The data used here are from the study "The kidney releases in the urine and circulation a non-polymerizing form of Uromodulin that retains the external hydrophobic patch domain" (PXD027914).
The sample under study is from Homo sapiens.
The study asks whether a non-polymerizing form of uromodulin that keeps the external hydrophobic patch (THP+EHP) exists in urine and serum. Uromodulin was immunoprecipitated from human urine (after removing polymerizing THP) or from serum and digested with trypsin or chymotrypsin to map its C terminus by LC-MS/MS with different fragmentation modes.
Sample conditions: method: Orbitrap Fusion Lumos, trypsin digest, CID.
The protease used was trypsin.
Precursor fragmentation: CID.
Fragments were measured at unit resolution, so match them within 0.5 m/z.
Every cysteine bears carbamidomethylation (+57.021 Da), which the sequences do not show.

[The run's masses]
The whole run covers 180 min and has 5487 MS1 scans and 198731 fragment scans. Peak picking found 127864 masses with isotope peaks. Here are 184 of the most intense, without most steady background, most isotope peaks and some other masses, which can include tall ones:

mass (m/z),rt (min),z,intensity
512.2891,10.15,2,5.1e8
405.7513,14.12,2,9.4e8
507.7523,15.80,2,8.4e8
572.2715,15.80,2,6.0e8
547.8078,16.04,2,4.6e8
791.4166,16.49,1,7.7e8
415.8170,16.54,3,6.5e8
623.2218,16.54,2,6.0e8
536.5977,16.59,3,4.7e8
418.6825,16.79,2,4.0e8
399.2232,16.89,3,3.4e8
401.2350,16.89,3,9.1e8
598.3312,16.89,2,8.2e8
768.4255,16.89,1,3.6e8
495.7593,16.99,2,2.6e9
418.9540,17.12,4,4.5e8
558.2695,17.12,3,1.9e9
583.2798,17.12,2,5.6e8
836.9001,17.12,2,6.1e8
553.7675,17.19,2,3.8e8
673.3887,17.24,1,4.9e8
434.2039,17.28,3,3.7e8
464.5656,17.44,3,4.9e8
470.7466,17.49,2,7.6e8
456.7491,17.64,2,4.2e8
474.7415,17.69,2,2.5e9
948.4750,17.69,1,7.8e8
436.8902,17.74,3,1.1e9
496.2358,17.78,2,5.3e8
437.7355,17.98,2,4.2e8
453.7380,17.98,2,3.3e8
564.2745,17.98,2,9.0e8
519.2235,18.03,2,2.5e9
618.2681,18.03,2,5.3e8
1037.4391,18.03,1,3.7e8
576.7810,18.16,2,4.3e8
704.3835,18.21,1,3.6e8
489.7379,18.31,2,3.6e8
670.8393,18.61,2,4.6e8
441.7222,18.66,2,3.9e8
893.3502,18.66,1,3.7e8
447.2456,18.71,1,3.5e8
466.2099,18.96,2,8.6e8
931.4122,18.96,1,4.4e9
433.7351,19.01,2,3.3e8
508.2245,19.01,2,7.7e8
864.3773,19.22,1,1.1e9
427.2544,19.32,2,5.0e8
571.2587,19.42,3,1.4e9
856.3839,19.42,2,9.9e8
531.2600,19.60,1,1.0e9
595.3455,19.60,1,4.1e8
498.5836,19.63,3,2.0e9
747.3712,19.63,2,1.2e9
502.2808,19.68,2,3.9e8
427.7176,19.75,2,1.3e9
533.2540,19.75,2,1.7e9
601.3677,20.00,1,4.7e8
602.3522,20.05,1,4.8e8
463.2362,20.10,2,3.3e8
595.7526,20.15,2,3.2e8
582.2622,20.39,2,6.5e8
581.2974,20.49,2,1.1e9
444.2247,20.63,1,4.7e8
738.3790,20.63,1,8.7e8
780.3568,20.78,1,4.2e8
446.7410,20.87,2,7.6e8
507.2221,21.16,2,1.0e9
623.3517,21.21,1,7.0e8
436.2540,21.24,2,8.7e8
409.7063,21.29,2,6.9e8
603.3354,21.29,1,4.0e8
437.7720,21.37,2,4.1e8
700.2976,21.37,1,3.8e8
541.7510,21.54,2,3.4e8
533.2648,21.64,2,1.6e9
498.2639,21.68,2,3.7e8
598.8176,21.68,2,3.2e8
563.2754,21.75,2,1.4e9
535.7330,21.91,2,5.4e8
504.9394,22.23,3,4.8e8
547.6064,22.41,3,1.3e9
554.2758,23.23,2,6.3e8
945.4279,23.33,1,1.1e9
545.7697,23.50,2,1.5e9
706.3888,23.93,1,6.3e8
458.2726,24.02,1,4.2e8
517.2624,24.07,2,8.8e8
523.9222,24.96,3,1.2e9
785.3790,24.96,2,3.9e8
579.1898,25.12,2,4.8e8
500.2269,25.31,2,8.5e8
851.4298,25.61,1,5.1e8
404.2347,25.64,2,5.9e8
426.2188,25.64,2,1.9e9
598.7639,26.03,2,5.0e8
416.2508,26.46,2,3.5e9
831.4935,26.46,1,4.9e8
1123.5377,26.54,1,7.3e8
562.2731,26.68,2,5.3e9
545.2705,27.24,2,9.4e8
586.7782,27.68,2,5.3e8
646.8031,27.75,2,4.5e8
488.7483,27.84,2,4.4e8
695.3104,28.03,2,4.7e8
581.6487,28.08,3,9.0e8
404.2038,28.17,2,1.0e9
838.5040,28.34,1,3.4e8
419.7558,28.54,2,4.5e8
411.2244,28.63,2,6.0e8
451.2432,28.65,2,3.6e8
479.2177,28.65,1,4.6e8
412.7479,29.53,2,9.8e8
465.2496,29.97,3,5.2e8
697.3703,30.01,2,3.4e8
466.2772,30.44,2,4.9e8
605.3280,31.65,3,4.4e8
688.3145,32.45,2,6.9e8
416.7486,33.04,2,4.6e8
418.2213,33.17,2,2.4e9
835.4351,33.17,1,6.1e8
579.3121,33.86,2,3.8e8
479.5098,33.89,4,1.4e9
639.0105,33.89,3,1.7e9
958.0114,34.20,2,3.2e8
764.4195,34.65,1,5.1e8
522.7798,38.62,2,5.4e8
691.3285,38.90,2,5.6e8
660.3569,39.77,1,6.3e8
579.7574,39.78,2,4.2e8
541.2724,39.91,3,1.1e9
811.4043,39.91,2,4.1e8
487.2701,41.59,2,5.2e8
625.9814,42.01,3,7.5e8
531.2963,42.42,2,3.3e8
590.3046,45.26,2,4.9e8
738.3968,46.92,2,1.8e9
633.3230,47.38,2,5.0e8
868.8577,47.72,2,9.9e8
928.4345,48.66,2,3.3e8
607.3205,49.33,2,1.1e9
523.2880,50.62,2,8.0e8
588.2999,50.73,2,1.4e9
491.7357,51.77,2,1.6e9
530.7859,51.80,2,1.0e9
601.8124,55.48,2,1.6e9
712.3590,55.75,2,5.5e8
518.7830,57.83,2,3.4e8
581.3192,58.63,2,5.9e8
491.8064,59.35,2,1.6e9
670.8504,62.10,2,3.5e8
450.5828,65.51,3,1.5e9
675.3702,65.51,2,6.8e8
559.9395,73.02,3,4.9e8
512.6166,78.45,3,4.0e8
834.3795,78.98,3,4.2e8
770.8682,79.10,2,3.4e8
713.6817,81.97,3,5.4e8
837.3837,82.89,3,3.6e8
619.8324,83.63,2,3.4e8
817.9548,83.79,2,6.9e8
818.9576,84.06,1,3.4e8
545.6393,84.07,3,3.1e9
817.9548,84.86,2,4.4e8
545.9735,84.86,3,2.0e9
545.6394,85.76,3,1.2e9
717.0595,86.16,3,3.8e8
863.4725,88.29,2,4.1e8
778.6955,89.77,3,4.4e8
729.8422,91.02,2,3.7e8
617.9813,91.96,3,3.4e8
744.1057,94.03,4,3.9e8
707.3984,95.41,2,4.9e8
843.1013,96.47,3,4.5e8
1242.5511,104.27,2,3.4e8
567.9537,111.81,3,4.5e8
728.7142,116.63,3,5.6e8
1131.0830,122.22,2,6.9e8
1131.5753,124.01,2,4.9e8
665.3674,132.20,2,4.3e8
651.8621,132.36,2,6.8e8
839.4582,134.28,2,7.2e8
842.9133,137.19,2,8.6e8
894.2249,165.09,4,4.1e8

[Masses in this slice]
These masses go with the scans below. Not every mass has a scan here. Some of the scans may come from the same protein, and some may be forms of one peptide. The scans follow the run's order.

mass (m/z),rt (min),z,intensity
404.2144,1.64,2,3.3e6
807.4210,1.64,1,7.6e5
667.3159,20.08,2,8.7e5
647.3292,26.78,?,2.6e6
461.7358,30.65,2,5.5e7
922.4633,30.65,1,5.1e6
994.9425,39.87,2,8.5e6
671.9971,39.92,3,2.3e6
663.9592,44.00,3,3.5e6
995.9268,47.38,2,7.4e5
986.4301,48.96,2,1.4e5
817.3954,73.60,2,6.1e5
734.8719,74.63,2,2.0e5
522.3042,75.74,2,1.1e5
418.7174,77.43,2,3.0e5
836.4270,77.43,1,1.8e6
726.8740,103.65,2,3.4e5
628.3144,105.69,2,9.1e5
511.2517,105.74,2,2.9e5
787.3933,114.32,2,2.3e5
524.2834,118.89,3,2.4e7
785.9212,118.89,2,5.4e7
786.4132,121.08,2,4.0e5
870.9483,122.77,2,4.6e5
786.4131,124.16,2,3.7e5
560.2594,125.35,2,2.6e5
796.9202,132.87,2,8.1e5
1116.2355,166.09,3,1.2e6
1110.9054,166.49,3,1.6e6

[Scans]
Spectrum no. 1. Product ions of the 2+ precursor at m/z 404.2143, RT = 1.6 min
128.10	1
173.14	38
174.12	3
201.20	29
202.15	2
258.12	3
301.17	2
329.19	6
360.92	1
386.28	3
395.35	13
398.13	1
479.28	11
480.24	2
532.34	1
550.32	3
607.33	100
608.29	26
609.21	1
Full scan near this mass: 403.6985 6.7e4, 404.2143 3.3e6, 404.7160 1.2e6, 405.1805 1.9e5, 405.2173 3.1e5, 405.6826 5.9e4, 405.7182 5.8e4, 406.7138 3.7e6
Marked peaks: 173.14 (a(2)), 201.20 (b(2)), 258.12 (b(3)), 329.19 (b(4)), 386.28 (b(5)), 395.35 (prec-18(2+)), 479.28 (y(5)), 480.24 (y(5) 13C), 550.32 (y(6)), 607.33 (y(7)), 608.29 (y(7) 13C)
Ranking:
1) SLGAGSSTK 0.99

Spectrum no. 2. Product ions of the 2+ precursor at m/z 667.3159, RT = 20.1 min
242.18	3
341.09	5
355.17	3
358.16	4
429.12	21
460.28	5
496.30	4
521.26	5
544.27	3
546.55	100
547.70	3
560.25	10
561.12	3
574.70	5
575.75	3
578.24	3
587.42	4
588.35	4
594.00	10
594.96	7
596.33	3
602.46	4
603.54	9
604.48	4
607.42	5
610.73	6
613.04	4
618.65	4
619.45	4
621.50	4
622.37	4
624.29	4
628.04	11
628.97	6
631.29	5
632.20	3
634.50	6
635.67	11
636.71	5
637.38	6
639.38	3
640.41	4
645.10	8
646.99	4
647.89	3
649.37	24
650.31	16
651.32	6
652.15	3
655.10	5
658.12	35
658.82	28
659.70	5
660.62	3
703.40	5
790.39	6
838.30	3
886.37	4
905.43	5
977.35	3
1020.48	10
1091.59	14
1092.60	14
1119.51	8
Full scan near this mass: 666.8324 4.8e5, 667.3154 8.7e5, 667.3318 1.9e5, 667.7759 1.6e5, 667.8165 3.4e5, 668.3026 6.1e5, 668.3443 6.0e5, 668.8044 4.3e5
Marked peaks: 429.12 (b(4)), 460.28 (y(5)), 544.27 (b(5)), 560.25 (y(11)(2+)), 631.29 (b(6)), 658.12 (prec-18(2+)), 703.40 (y(7)), 790.39 (y(8)), 905.43 (y(9)), 1020.48 (y(10)), 1119.51 (y(11))
Ranking:
1) ITVN[+0.9840]DSDQGANAK 0.99

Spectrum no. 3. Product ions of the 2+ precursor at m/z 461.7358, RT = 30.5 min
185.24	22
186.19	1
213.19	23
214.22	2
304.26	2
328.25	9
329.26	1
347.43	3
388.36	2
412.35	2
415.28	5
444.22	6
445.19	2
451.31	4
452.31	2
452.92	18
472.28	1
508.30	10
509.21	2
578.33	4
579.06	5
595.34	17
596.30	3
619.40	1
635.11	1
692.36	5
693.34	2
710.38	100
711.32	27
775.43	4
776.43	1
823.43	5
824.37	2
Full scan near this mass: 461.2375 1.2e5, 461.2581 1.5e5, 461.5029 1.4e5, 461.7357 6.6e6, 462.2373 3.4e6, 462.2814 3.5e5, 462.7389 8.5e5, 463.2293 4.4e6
Marked peaks: 185.24 (a(2)), 213.19 (b(2)), 304.26 (y(2)), 328.25 (b(3)), 388.36 (b(7)(2+)), 415.28 (b(4)), 444.22 (a(5)), 451.31 (y(3)), 452.31 (y(3) 13C), 452.92 (prec-18(2+)), 472.28 (b(5)), 508.30 (y(4)), 509.21 (y(4) 13C), 578.33 (y(5)-17), 595.34 (y(5)), 596.30 (y(5) 13C), 619.40 (b(6)), 692.36 (y(6)-18), 710.38 (y(6)), 711.32 (y(6) 13C), 775.43 (b(7)), 776.43 (b(7) 13C), 823.43 (y(7)), 824.37 (y(7) 13C)
Ranking:
1) VLDSGFRE 0.99

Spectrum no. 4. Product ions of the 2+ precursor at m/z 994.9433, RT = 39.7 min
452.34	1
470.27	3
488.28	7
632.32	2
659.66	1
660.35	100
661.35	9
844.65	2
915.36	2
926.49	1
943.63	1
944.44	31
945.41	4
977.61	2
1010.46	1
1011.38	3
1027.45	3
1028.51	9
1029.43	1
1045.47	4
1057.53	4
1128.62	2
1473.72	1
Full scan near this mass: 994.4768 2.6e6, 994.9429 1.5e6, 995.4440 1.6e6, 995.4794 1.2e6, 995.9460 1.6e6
Marked peaks: 488.28 (a(4)), 632.32 (y(6)), 915.36 (b(8)-17), 926.49 (y(9)-18), 944.44 (y(9)), 945.41 (y(9) 13C), 1027.45 (b(9)-18), 1028.51 (b(9)-17), 1029.43 (b(9)-17 13C), 1045.47 (b(9)), 1057.53 (y(10)), 1128.62 (y(11)), 1473.72 (y(14))
Ranking:
1) WNNTGCQALPSQDEGPSK 0.90

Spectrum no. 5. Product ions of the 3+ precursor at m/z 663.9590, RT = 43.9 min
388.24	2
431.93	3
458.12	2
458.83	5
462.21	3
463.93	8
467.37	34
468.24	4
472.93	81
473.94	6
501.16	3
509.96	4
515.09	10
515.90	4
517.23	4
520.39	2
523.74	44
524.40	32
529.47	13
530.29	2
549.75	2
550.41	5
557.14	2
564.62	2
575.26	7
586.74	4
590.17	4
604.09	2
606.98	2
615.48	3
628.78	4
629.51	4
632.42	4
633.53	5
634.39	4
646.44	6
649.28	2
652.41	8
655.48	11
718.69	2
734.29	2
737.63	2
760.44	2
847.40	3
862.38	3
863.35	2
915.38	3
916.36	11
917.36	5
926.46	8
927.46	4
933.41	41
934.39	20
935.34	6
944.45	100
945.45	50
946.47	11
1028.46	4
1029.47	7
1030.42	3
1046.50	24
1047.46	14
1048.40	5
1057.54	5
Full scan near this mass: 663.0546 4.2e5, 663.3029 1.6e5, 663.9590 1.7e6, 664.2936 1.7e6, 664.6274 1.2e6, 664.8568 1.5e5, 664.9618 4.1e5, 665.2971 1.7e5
Relative to scan 4, this peptide measures about 0.98 Da heavier. Recurring here: that scan's y(6), y(9) and y(10).
Marked peaks: 467.37 (b(8)(2+)), 472.93 (y(9)(2+)), 515.09 (b(9)-18(2+)), 523.74 (b(9)(2+)), 529.47 (y(10)(2+)), 632.42 (y(6)), 734.29 (b(6)), 847.40 (y(8)), 862.38 (b(7)), 863.35 (b(7) 13C), 915.38 (b(8)-18), 916.36 (b(8)-17), 917.36 (b(8)-17 13C), 933.41 (b(8)), 934.39 (b(8) 13C), 944.45 (y(9)), 945.45 (y(9) 13C), 1046.50 (b(9)), 1047.46 (b(9) 13C), 1057.54 (y(10))
Ranking:
1) WN[+0.9840]NTGCQALPSQDEGPSK 0.50
2) WNN[+0.9840]TGCQALPSQDEGPSK 0.40

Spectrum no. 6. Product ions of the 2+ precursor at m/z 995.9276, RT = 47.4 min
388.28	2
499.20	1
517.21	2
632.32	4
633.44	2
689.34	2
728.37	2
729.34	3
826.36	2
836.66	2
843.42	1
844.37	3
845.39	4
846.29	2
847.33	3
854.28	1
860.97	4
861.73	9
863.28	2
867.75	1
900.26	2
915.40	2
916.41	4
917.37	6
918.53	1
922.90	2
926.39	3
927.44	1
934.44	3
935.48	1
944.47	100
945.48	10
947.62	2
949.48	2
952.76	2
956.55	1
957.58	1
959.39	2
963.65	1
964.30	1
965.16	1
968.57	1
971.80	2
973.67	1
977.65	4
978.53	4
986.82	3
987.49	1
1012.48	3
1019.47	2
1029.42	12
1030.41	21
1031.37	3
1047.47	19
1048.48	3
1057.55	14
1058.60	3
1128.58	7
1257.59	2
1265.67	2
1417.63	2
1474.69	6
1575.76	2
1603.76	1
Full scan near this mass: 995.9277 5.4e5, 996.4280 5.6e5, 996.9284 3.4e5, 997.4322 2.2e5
Relative to scan 4, this peptide measures about 1.97 Da heavier. Shared peaks include that scan's y(6), y(9), y(10) and y(11).
Marked peaks: 632.32 (y(6)), 633.44 (y(6) 13C), 847.33 (y(8)), 916.41 (b(8)-18), 917.37 (b(8)-17), 918.53 (b(8)-17 13C), 926.39 (y(9)-18), 934.44 (b(8)), 935.48 (b(8) 13C), 944.47 (y(9)), 945.48 (y(9) 13C), 1029.42 (b(9)-18), 1030.41 (b(9)-17), 1031.37 (b(9)-17 13C), 1047.47 (b(9)), 1048.48 (b(9) 13C), 1057.55 (y(10)), 1058.60 (y(10) 13C), 1128.58 (y(11)), 1257.59 (y(12)), 1575.76 (y(15))
Ranking:
1) WN[+0.9840]NTGCQ[+0.9840]ALPSQDEGPSK 0.80
2) WNN[+0.9840]TGCQ[+0.9840]ALPSQDEGPSK 0.15

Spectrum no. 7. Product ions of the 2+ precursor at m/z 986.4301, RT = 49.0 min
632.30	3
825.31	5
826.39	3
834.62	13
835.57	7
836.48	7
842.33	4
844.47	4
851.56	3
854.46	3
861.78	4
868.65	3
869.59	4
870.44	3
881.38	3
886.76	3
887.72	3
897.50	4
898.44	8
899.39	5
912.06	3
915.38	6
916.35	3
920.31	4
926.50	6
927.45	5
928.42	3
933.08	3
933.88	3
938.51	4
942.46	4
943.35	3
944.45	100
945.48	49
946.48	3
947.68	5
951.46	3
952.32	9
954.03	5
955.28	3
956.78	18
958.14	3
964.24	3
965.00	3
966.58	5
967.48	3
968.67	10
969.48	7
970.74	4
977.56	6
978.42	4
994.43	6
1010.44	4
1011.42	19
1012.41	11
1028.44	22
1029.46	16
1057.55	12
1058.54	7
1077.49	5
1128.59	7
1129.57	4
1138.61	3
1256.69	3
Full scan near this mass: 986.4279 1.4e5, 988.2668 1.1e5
Marked peaks: 632.30 (y(6)), 898.44 (b(8)-17), 899.39 (b(8)-17 13C), 915.38 (b(8)), 916.35 (b(8) 13C), 926.50 (y(9)-18), 944.45 (y(9)), 945.48 (y(9) 13C), 1010.44 (b(9)-18), 1011.42 (b(9)-17), 1012.41 (b(9)-17 13C), 1028.44 (b(9)), 1029.46 (b(9) 13C), 1057.55 (y(10)), 1058.54 (y(10) 13C), 1128.59 (y(11)), 1129.57 (y(11) 13C), 1256.69 (y(12))
Ranking:
1) WNN[-17.0265]TGCQALPSQDEGPSK 0.25
2) WN[-17.0265]NTGCQALPSQDEGPSK 0.10
3) anything else 0.65

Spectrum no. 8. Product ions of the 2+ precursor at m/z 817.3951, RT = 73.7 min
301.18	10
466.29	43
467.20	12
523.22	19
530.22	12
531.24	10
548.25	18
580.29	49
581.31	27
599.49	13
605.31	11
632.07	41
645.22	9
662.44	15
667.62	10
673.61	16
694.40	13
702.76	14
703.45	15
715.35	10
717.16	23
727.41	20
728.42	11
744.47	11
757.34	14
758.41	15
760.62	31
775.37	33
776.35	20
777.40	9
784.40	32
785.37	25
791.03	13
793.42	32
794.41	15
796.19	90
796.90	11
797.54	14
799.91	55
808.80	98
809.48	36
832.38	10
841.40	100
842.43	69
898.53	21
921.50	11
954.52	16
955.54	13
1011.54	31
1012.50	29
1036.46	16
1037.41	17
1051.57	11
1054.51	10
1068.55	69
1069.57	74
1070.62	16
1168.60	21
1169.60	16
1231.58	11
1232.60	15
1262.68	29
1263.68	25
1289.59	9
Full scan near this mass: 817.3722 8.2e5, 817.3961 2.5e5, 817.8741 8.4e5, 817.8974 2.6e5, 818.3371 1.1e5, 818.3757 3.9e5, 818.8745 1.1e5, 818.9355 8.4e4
Marked peaks: 301.18 (b(3)), 466.29 (y(4)), 467.20 (y(4) 13C), 581.31 (y(5)), 632.07 (y(11)(2+)), 667.62 (y(12)(2+)), 694.40 (y(6)), 760.62 (y(14)(2+)), 793.42 (y(7)), 794.41 (y(7) 13C), 808.80 (prec-18(2+)), 841.40 (b(8)), 842.43 (b(8) 13C), 921.50 (y(8)), 1036.46 (b(10)-17), 1168.60 (b(11)), 1169.60 (b(11) 13C), 1262.68 (y(11)), 1263.68 (y(11) 13C)
Ranking:
1) [+43.0058]-ADAAPDEKVLDSGFR 0.85
2) anything else 0.15

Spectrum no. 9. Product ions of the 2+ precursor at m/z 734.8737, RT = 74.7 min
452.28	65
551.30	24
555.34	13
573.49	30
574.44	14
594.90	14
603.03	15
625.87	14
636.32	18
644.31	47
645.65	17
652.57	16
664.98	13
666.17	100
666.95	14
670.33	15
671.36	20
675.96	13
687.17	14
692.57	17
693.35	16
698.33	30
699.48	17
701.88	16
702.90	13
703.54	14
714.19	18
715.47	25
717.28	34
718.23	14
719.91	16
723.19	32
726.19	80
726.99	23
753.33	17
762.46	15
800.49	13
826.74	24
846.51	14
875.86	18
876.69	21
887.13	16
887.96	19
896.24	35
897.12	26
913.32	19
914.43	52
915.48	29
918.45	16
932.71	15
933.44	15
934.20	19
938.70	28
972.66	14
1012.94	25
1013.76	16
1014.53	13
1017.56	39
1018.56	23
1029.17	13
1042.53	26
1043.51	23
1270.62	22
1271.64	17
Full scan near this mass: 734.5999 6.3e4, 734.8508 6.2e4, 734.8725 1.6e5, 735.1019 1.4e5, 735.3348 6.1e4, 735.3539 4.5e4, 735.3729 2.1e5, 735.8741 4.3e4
Marked peaks: 452.28 (y(4)), 551.30 (y(5)), 555.34 (b(5)), 670.33 (b(6)), 698.33 (y(6)), 699.48 (y(6) 13C), 726.19 (prec-18(2+)), 753.33 (b(7)-18), 914.43 (y(8)), 915.48 (y(8) 13C), 918.45 (b(8)), 1017.56 (b(9)), 1018.56 (b(9) 13C), 1042.53 (y(9)), 1270.62 (y(11)), 1271.64 (y(11) 13C)
Ranking:
1) VVDLQDTFVSAM[+15.9949]K 0.99

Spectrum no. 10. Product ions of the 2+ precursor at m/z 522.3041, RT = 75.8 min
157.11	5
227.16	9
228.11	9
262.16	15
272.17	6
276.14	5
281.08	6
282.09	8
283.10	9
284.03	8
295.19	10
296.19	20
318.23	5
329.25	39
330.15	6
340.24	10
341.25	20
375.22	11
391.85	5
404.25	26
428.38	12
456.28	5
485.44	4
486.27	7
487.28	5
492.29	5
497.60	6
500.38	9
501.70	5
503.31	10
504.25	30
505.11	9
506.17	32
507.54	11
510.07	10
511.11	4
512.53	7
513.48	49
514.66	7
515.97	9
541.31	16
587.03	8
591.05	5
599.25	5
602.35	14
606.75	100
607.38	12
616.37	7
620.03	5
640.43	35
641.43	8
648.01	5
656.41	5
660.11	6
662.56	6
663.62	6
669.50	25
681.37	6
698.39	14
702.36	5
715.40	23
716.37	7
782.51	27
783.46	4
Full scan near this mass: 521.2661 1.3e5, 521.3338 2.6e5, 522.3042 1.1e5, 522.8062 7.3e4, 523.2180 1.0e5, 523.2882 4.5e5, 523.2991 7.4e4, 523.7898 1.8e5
Marked peaks: 157.11 (y(1)-18), 262.16 (b(2)), 272.17 (y(2)), 329.25 (y(3)), 375.22 (b(3)), 391.85 (y(7)(2+)), 428.38 (y(4)), 486.27 (b(4)-17), 503.31 (b(4)), 513.48 (prec-18(2+)), 541.31 (y(5)), 616.37 (b(5)), 669.50 (y(6)), 698.39 (b(6)-17), 715.40 (b(6)), 716.37 (b(6) 13C), 782.51 (y(7)), 783.46 (y(7) 13C)
Ranking:
1) FNLQLVGPR 0.99

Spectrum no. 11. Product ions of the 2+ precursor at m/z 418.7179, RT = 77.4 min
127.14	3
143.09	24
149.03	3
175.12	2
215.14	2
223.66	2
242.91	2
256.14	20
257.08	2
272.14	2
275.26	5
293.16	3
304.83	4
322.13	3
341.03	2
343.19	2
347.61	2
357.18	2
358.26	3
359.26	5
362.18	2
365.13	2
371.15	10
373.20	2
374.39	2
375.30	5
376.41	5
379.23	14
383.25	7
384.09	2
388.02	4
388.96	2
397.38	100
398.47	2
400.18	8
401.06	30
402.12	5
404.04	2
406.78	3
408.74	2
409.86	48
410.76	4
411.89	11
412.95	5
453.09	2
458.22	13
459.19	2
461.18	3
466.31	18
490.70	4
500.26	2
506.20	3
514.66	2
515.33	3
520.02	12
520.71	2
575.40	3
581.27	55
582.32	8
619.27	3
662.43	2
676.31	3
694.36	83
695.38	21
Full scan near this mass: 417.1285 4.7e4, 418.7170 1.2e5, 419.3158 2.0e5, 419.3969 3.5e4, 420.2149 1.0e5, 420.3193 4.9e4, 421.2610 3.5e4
Against scan 8, this peptide measures about 797.35 Da lighter. Shared peaks include scan 8's y(4), y(5) and y(6). Shifted by that mass: that scan's b(11) to 371.15 (b(3) here).
Marked peaks: 143.09 (b(1)), 175.12 (y(1)), 256.14 (b(2)), 322.13 (y(2)), 343.19 (a(3)), 362.18 (y(3)-17), 371.15 (b(3)), 379.23 (y(3)), 409.86 (prec-18(2+)), 458.22 (b(4)), 459.19 (b(4) 13C), 466.31 (y(4)), 515.33 (b(5)), 581.27 (y(5)), 582.32 (y(5) 13C), 676.31 (y(6)-18), 694.36 (y(6)), 695.38 (y(6) 13C)
Ranking:
1) [+43.0058]-VLDSGFR 0.90

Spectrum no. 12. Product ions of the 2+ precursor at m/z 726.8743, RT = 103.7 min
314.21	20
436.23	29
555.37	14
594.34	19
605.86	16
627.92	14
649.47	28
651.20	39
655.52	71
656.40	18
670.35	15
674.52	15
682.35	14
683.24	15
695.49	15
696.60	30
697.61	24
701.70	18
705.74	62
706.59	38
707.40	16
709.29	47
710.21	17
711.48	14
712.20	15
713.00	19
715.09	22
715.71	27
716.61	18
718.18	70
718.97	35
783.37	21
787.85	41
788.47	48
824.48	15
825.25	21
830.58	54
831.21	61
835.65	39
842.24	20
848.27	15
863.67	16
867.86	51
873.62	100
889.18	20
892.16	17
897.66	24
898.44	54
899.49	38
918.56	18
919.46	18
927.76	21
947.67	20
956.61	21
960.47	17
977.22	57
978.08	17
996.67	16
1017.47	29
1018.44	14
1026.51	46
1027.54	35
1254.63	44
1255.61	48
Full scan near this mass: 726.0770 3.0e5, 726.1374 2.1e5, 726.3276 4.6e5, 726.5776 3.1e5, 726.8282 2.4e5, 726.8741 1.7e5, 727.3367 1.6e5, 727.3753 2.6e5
Compared with scan 9, this peptide measures about 16.00 Da lighter. Shared peaks include scan 9's b(5), b(6), b(8) and b(9). Shifted by that mass: that scan's y(4) to 436.23, y(6) to 682.35, y(8) to 898.44, y(9) to 1026.51, y(11) to 1254.63.
Marked peaks: 314.21 (b(3)), 436.23 (y(4)), 555.37 (b(5)), 627.92 (y(11)(2+)), 670.35 (b(6)), 682.35 (y(6)), 718.18 (prec-18(2+)), 783.37 (y(7)), 898.44 (y(8)), 899.49 (y(8) 13C), 918.56 (b(8)), 1017.47 (b(9)), 1018.44 (b(9) 13C), 1026.51 (y(9)), 1027.54 (y(9) 13C), 1254.63 (y(11))
Ranking:
1) VVDLQDTFVSAMK 0.99

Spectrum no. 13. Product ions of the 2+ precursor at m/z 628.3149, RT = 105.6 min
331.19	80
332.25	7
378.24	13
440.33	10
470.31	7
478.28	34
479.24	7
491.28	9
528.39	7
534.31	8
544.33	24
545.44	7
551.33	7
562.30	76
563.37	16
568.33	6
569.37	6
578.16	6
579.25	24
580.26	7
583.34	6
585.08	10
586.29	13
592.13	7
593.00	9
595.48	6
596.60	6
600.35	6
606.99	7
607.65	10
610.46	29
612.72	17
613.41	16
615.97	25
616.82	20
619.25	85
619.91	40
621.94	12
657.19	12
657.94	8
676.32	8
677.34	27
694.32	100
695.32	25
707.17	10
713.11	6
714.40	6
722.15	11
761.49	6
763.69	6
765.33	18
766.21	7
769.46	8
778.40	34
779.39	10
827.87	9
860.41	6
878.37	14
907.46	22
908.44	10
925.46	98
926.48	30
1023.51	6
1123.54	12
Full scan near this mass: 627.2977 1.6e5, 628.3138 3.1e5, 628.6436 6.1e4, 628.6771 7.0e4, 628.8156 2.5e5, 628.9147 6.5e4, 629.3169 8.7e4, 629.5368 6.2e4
Marked peaks: 331.19 (y(3)), 378.24 (b(3)), 478.28 (y(4)), 479.24 (y(4) 13C), 491.28 (b(4)), 534.31 (a(5)), 544.33 (b(5)-18), 545.44 (b(5)-18 13C), 562.30 (b(5)), 563.37 (b(5) 13C), 579.25 (y(5)), 580.26 (y(5) 13C), 619.25 (prec-18(2+)), 676.32 (y(6)-18), 677.34 (b(6)), 694.32 (y(6)), 695.32 (y(6) 13C), 765.33 (y(7)), 766.21 (y(7) 13C), 778.40 (b(7)), 779.39 (b(7) 13C), 860.41 (y(8)-18), 878.37 (y(8)), 907.46 (b(8)-18), 908.44 (b(8)-18 13C), 925.46 (b(8)), 926.48 (b(8) 13C), 1023.51 (y(9)-18), 1123.54 (b(10))
Ranking:
1) TLYLADTFPTN 0.99

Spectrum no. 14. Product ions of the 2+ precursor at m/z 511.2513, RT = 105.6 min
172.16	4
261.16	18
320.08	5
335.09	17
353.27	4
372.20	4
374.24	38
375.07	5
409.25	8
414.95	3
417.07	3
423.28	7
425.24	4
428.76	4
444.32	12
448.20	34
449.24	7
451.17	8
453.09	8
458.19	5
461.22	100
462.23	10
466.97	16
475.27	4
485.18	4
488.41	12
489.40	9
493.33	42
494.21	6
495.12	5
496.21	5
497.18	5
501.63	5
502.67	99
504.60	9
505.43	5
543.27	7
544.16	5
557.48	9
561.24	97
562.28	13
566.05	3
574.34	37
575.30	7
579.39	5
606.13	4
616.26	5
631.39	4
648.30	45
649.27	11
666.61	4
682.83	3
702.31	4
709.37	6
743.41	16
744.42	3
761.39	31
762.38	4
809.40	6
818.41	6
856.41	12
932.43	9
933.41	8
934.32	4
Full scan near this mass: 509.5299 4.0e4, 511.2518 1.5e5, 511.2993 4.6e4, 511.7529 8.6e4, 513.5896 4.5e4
Marked peaks: 261.16 (y(3)), 320.08 (b(3)), 374.24 (y(4)), 375.07 (y(4) 13C), 448.20 (b(4)), 449.24 (b(4) 13C), 461.22 (y(5)), 462.23 (y(5) 13C), 502.67 (prec-18(2+)), 543.27 (b(5)-18), 561.24 (b(5)), 562.28 (b(5) 13C), 574.34 (y(6)), 575.30 (y(6) 13C), 648.30 (b(6)), 649.27 (b(6) 13C), 702.31 (y(7)), 743.41 (b(7)-18), 761.39 (b(7)), 762.38 (b(7) 13C), 818.41 (b(8)), 932.43 (b(9))
Ranking:
1) DGFQLSLGNA 0.99

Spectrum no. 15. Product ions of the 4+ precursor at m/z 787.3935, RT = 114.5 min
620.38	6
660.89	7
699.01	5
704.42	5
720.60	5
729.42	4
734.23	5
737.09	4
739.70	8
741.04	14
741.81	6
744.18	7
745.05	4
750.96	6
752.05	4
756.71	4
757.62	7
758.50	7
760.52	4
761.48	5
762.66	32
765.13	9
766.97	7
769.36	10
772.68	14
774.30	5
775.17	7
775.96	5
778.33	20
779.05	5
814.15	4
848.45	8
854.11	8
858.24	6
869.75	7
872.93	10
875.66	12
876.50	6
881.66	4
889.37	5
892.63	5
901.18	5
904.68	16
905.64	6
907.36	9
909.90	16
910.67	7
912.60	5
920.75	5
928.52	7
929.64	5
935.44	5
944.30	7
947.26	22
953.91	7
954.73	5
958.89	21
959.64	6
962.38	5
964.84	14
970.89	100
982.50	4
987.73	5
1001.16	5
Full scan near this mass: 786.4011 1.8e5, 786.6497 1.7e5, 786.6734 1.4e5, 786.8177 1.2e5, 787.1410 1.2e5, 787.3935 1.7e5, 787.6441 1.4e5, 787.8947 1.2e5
Marked peaks: 704.42 (y(6)), 772.68 (y(13)(2+)), 875.66 (b(17)(2+) or y(24)(3+)), 904.68 (y(15)(2+)), 928.52 (y(8)), 929.64 (y(8) 13C), 970.89 (y(27)(3+))
Ranking:
1) VHAVDRDTGSGGSVTYFLQNLHSPFAVDR at M+1 0.85
2) anything else 0.15

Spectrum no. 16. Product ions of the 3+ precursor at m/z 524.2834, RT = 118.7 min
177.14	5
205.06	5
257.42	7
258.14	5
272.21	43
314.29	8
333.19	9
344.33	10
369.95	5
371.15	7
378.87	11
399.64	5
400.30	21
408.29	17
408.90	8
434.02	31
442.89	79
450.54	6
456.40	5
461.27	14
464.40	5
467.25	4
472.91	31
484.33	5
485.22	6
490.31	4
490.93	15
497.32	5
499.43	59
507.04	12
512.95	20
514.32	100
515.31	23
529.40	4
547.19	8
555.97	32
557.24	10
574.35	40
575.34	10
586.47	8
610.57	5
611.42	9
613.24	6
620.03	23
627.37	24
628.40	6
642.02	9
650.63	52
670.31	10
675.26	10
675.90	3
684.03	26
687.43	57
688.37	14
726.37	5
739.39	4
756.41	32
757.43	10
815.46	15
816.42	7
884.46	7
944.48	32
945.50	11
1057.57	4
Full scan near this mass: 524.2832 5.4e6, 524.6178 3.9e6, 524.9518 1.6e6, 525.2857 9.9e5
Marked peaks: 177.14 (a(2)), 205.06 (b(2)), 272.21 (y(2)), 314.29 (y(5)(2+)), 333.19 (b(3)), 344.33 (b(6)(2+)), 378.87 (y(6)(2+)), 400.30 (y(3)), 408.29 (b(7)(2+)), 442.89 (y(7)(2+)), 461.27 (b(4)), 472.91 (b(8)(2+)), 490.31 (y(8)-18(2+)), 497.32 (y(4)-17), 499.43 (y(8)(2+)), 514.32 (y(4)), 515.31 (y(4) 13C), 529.40 (b(9)(2+)), 555.97 (y(9)(2+)), 557.24 (b(5)-17), 574.35 (b(5)), 575.34 (b(5) 13C), 586.47 (b(10)(2+)), 620.03 (y(10)(2+)), 627.37 (y(5)), 628.40 (y(5) 13C), 650.63 (b(11)(2+)), 684.03 (y(11)(2+)), 687.43 (b(6)), 688.37 (b(6) 13C), 739.39 (y(6)-17), 756.41 (y(6)), 815.46 (b(7)), 816.42 (b(7) 13C), 884.46 (y(7)), 944.48 (b(8)), 945.50 (b(8) 13C), 1057.57 (b(9))
Ranking:
1) GFQQLLQELNQPR 0.99

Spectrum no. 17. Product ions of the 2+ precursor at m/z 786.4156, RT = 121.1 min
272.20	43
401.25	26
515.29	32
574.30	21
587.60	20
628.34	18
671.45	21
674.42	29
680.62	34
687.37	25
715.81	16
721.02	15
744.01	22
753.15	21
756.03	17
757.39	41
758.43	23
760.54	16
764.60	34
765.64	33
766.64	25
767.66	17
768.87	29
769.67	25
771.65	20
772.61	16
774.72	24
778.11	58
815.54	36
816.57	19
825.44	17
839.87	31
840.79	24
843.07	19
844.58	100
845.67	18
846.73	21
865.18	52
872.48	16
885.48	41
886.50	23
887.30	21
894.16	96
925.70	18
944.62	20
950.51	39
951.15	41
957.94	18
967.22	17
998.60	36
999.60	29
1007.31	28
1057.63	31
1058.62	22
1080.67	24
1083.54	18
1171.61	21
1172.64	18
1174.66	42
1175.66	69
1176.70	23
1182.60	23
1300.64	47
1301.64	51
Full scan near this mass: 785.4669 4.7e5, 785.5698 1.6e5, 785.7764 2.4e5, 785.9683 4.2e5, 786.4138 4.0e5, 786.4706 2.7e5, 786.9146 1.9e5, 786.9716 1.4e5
Relative to scan 16, the neutral mass is about 0.99 Da heavier. The peaks in common include that scan's b(5), b(6), b(7), b(8), b(9) and y(2).
Marked peaks: 272.20 (y(2)), 401.25 (y(3)), 515.29 (y(4)), 574.30 (b(5)), 628.34 (y(5)), 687.37 (b(6)), 757.39 (y(6)), 758.43 (y(6) 13C), 815.54 (b(7)), 816.57 (b(7) 13C), 885.48 (y(7)), 886.50 (y(7) 13C), 944.62 (b(8)), 998.60 (y(8)), 999.60 (y(8) 13C), 1057.63 (b(9)), 1058.62 (b(9) 13C), 1171.61 (b(10)), 1172.64 (b(10) 13C), 1300.64 (b(11))
Ranking:
1) GFQQLLQELNQ[+0.9840]PR 0.80
2) GFQQLLQELN[+0.9840]QPR 0.15

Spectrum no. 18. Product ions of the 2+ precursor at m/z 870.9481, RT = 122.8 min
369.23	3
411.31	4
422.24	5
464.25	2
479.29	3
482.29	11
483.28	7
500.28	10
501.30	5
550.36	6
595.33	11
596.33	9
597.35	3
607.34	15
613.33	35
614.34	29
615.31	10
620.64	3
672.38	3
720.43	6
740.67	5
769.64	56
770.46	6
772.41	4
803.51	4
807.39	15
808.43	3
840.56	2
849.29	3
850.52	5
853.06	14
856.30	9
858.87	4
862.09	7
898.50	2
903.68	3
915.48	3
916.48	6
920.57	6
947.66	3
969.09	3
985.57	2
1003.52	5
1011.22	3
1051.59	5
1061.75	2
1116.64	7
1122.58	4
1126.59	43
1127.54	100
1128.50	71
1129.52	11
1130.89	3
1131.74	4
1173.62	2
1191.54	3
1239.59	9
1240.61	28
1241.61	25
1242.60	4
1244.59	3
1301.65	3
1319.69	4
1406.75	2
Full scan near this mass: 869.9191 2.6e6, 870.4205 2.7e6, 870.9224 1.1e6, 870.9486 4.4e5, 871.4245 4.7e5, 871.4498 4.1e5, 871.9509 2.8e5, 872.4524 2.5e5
Compared with scan 1, this peptide measures about 933.47 Da heavier. The peaks in common include that scan's y(5), y(6) and y(7). Shifted by that mass: scan 1's b(3) to 1191.54 (b(12) here), b(5) to 1319.69 (b(14) here).
Marked peaks: 422.24 (y(4)), 479.29 (y(5)), 550.36 (y(6)), 607.34 (y(7)), 672.38 (b(7)-18), 720.43 (y(8)), 803.51 (b(8)-18), 807.39 (y(9)), 808.43 (y(9) 13C), 862.09 (prec-18(2+)), 916.48 (b(9)-18), 920.57 (y(10)), 1003.52 (b(10)-18), 1051.59 (y(11)), 1116.64 (b(11)-18), 1122.58 (y(12)), 1173.62 (b(12)-18), 1191.54 (b(12)), 1244.59 (b(13)-18), 1301.65 (b(14)-18), 1319.69 (b(14)), 1406.75 (b(15))
Ranking:
1) SISMSLAMLSLGAGSSTK 0.90

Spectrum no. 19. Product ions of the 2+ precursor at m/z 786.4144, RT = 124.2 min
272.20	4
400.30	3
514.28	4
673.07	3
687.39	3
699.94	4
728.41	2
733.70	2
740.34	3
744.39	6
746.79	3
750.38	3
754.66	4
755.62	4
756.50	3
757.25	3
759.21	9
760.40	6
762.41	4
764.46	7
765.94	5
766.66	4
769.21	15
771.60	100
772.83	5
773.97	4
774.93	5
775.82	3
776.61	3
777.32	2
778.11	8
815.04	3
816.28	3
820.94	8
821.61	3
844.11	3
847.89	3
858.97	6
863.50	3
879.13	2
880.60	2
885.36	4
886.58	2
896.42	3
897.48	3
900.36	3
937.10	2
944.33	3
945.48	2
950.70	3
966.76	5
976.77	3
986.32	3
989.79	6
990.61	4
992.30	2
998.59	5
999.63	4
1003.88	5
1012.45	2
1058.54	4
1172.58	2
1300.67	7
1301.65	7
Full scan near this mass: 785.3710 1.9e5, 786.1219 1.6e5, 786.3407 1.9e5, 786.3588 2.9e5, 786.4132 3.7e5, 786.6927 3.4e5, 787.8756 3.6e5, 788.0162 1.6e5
Relative to scan 16, the neutral mass is about 0.99 Da heavier. Shared peaks include scan 16's b(6), y(2), y(3) and y(4).
Marked peaks: 272.20 (y(2)), 400.30 (y(3)), 514.28 (y(4)), 687.39 (b(6)), 885.36 (y(7)), 998.59 (y(8)), 999.63 (y(8) 13C), 1058.54 (b(9)), 1172.58 (b(10)), 1300.67 (b(11)), 1301.65 (b(11) 13C)
Ranking:
1) GFQQLLQ[+0.9840]ELNQPR 0.60
2) anything else 0.40

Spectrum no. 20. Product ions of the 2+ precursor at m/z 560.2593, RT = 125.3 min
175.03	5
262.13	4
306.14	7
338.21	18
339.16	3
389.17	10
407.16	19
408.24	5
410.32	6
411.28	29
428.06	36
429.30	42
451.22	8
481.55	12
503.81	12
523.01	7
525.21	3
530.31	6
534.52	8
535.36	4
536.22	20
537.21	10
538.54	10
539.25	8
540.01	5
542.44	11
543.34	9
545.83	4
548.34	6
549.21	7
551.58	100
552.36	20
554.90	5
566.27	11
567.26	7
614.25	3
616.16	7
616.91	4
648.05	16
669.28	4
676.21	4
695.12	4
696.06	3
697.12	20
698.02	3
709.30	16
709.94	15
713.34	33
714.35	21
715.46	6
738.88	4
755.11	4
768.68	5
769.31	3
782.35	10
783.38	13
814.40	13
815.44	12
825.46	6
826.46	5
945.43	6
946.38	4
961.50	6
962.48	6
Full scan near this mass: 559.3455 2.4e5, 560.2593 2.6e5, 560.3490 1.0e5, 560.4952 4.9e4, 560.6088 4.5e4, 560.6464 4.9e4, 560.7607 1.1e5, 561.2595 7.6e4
Marked peaks: 175.03 (y(1)), 306.14 (b(2)), 338.21 (y(2)), 389.17 (b(3)-18), 407.16 (b(3)), 408.24 (b(3) 13C), 451.22 (y(3)), 481.55 (y(7)(2+)), 536.22 (b(4)-18), 548.34 (y(4)-18), 549.21 (y(4)-17), 551.58 (prec-18(2+)), 566.27 (y(4)), 669.28 (b(5)), 713.34 (y(5)), 782.35 (b(6)), 814.40 (y(6)), 945.43 (b(7)), 946.38 (b(7) 13C), 961.50 (y(7))
Ranking:
1) [+43.0058]-DFTFDLYR 0.90

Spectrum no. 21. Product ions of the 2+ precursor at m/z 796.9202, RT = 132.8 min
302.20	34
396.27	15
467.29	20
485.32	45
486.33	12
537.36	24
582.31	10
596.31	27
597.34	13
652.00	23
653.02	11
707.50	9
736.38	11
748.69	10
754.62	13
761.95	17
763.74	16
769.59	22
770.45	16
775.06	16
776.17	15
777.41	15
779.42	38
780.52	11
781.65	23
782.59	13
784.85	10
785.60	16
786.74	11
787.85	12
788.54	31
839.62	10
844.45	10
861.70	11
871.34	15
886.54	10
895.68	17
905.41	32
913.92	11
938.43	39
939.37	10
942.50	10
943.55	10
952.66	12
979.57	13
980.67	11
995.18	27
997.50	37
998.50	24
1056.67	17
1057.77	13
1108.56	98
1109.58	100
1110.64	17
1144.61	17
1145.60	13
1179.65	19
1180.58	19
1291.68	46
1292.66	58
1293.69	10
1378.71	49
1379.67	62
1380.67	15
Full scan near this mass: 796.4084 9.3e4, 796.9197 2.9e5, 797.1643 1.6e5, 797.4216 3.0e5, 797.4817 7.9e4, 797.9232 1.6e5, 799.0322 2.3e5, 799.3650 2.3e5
Marked peaks: 302.20 (y(3)), 396.27 (b(5)-18), 467.29 (b(6)-18), 485.32 (b(6)), 486.33 (b(6) 13C), 582.31 (b(7)), 596.31 (y(5)), 597.34 (y(5) 13C), 779.42 (b(9)-18 or y(7)-17), 787.85 (prec-18(2+)), 979.57 (b(11)-18), 997.50 (b(11)), 998.50 (b(11) 13C), 1108.56 (y(10)), 1144.61 (b(12)), 1145.60 (b(12) 13C), 1179.65 (y(11)), 1291.68 (b(13)), 1378.71 (b(14))
Ranking:
1) ALASAAPSQSIFFSPV 0.90

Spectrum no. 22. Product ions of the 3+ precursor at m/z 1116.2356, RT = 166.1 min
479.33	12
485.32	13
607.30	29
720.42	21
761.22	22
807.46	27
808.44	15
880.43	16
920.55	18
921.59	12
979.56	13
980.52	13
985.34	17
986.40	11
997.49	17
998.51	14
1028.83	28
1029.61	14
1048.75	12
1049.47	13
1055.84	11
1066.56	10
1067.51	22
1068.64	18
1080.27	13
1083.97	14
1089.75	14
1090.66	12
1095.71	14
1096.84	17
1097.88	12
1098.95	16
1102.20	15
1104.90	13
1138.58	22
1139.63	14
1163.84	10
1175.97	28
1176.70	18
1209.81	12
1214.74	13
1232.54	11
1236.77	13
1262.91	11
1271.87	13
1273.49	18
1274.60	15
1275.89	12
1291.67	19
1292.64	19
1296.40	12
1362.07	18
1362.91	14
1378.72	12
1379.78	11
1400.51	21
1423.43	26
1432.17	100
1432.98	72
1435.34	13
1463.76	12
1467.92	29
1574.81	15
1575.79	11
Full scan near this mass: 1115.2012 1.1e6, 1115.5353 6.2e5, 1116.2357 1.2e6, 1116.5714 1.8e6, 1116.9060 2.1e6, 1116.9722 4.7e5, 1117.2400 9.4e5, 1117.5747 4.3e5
Relative to scan 18, this peptide measures about 1605.80 Da heavier. Shared peaks include scan 18's y(5), y(7), y(8), y(9) and y(10).
Marked peaks: 479.33 (y(5)), 485.32 (b(6)), 607.30 (y(7)), 720.42 (y(8)), 807.46 (y(9)), 808.44 (y(9) 13C), 920.55 (y(10)), 921.59 (y(10) 13C), 979.56 (b(11)-18), 985.34 (y(20)(2+)), 997.49 (b(11)), 1028.83 (y(21)(2+)), 1048.75 (b(21)(2+)), 1067.51 (y(11)), 1068.64 (y(11) 13C), 1102.20 (y(22)(2+)), 1138.58 (y(12)), 1139.63 (y(12) 13C), 1275.89 (y(25)(2+)), 1291.67 (b(13)), 1292.64 (b(13) 13C), 1378.72 (b(14)), 1379.78 (b(14) 13C), 1432.17 (y(28)(2+)), 1574.81 (b(16)), 1575.79 (b(16) 13C)
Ranking:
1) ALASAAPSQSIFFSPVSISM[+15.9949]SLAM[+15.9949]LSLGAGSSTK 0.90

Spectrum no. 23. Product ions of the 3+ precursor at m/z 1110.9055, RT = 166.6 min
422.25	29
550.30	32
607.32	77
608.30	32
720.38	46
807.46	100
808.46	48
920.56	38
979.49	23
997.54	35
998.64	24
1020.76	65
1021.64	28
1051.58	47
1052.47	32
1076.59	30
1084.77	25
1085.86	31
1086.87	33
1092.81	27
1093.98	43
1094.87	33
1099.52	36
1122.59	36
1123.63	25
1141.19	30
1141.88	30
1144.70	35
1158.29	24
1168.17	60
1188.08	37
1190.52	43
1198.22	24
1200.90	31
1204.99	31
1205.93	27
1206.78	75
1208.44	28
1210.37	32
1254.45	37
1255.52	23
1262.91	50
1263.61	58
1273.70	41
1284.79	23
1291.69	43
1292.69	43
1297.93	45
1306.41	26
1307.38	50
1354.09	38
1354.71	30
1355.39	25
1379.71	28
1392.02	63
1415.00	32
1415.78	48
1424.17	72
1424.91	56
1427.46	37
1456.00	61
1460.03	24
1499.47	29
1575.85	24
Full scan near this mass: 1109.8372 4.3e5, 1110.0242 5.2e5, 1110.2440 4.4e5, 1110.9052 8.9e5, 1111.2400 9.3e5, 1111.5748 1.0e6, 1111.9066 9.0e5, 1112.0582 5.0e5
Against scan 22, the neutral mass is about 15.99 Da lighter. Shared peaks include that scan's b(11), b(13), y(7), y(8), y(9) and y(10). Shifted by that mass, divided by the ion's charge: that scan's y(11) to 1051.58, y(12) to 1122.59, y(21)(2+) to 1020.76, y(22)(2+) to 1093.98, y(28)(2+) to 1424.17.
Marked peaks: 422.25 (y(4)), 550.30 (y(6)), 607.32 (y(7)), 608.30 (y(7) 13C), 720.38 (y(8)), 807.46 (y(9)), 808.46 (y(9) 13C), 920.56 (y(10)), 979.49 (b(11)-18), 997.54 (b(11)), 998.64 (b(11) 13C), 1020.76 (y(21)(2+)), 1051.58 (y(11)), 1052.47 (y(11) 13C), 1093.98 (y(22)(2+)), 1122.59 (y(12)), 1123.63 (y(12) 13C), 1144.70 (b(12)), 1262.91 (b(25)(2+)), 1273.70 (b(13)-18), 1291.69 (b(13)), 1292.69 (b(13) 13C), 1306.41 (b(26)(2+)), 1424.17 (y(28)(2+))
Ranking:
1) ALASAAPSQSIFFSPVSISM[+15.9949]SLAMLSLGAGSSTK 0.90

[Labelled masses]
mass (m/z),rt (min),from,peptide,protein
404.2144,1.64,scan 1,SLGAGSSTK,SERPINA5
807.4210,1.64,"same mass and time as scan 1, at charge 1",SLGAGSSTK,SERPINA5
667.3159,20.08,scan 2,ITVN[+0.9840]DSDQGANAK,CDHR1
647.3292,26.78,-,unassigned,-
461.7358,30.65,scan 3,VLDSGFRE,PIGR
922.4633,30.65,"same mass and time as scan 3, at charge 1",VLDSGFRE,PIGR
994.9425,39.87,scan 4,WNNTGCQALPSQDEGPSK,PIGR
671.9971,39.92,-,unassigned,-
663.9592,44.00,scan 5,WN[+0.9840]NTGCQALPSQDEGPSK (site uncertain),PIGR
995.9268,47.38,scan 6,WN[+0.9840]NTGCQ[+0.9840]ALPSQDEGPSK (site uncertain),PIGR
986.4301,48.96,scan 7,WNN[-17.0265]TGCQALPSQDEGPSK (only a guess),"PIGR, if the peptide is right"
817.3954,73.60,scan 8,[+43.0058]-ADAAPDEKVLDSGFR,PIGR
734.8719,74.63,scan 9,VVDLQDTFVSAM[+15.9949]K,SERPINA5
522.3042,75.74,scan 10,FNLQLVGPR,CDHR1
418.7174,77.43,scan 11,[+43.0058]-VLDSGFR,PIGR
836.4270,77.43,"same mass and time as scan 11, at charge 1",[+43.0058]-VLDSGFR,PIGR
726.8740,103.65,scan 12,VVDLQDTFVSAMK,SERPINA5
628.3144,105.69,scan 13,TLYLADTFPTN,SERPINA5
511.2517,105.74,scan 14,DGFQLSLGNA,SERPINA5
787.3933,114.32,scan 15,VHAVDRDTGSGGSVTYFLQNLHSPFAVDR at M+1,CDHR1
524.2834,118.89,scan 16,GFQQLLQELNQPR,SERPINA5
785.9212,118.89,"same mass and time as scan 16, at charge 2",GFQQLLQELNQPR,SERPINA5
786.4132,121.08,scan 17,GFQQLLQELNQ[+0.9840]PR (site uncertain),SERPINA5
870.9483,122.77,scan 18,SISMSLAMLSLGAGSSTK,SERPINA5
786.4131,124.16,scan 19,GFQQLLQ[+0.9840]ELNQPR (uncertain),"SERPINA5, if the peptide is right"
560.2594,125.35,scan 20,[+43.0058]-DFTFDLYR,SERPINA5
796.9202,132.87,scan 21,ALASAAPSQSIFFSPV,SERPINA5
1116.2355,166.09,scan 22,ALASAAPSQSIFFSPVSISM[+15.9949]SLAM[+15.9949]LSLGAGSSTK,SERPINA5
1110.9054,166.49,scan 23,ALASAAPSQSIFFSPVSISM[+15.9949]SLAMLSLGAGSSTK,SERPINA5

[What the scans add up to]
- Scans 1, 9, 12, 13, 14, 16, 17, 18, 20, 21, 22 and 23: 9 peptides of Plasma serine protease inhibitor (SERPINA5, P05154). These scans cover residues 47-88, 110-132 and 138-161 of its 406 residues. Scan 19 may belong here too.
- Scans 2, 10 and 15: 3 peptides of Cadherin-related family member 1 (CDHR1, Q96JP9). These scans cover residues 157-185 and 382-403 of its 859 residues.
- Scans 3, 4, 5, 6, 8 and 11: 4 peptides of Polymeric immunoglobulin receptor (PIGR, P01833). These scans cover residues 498-515 and 578-593 of its 764 residues. Scan 7 may belong here too.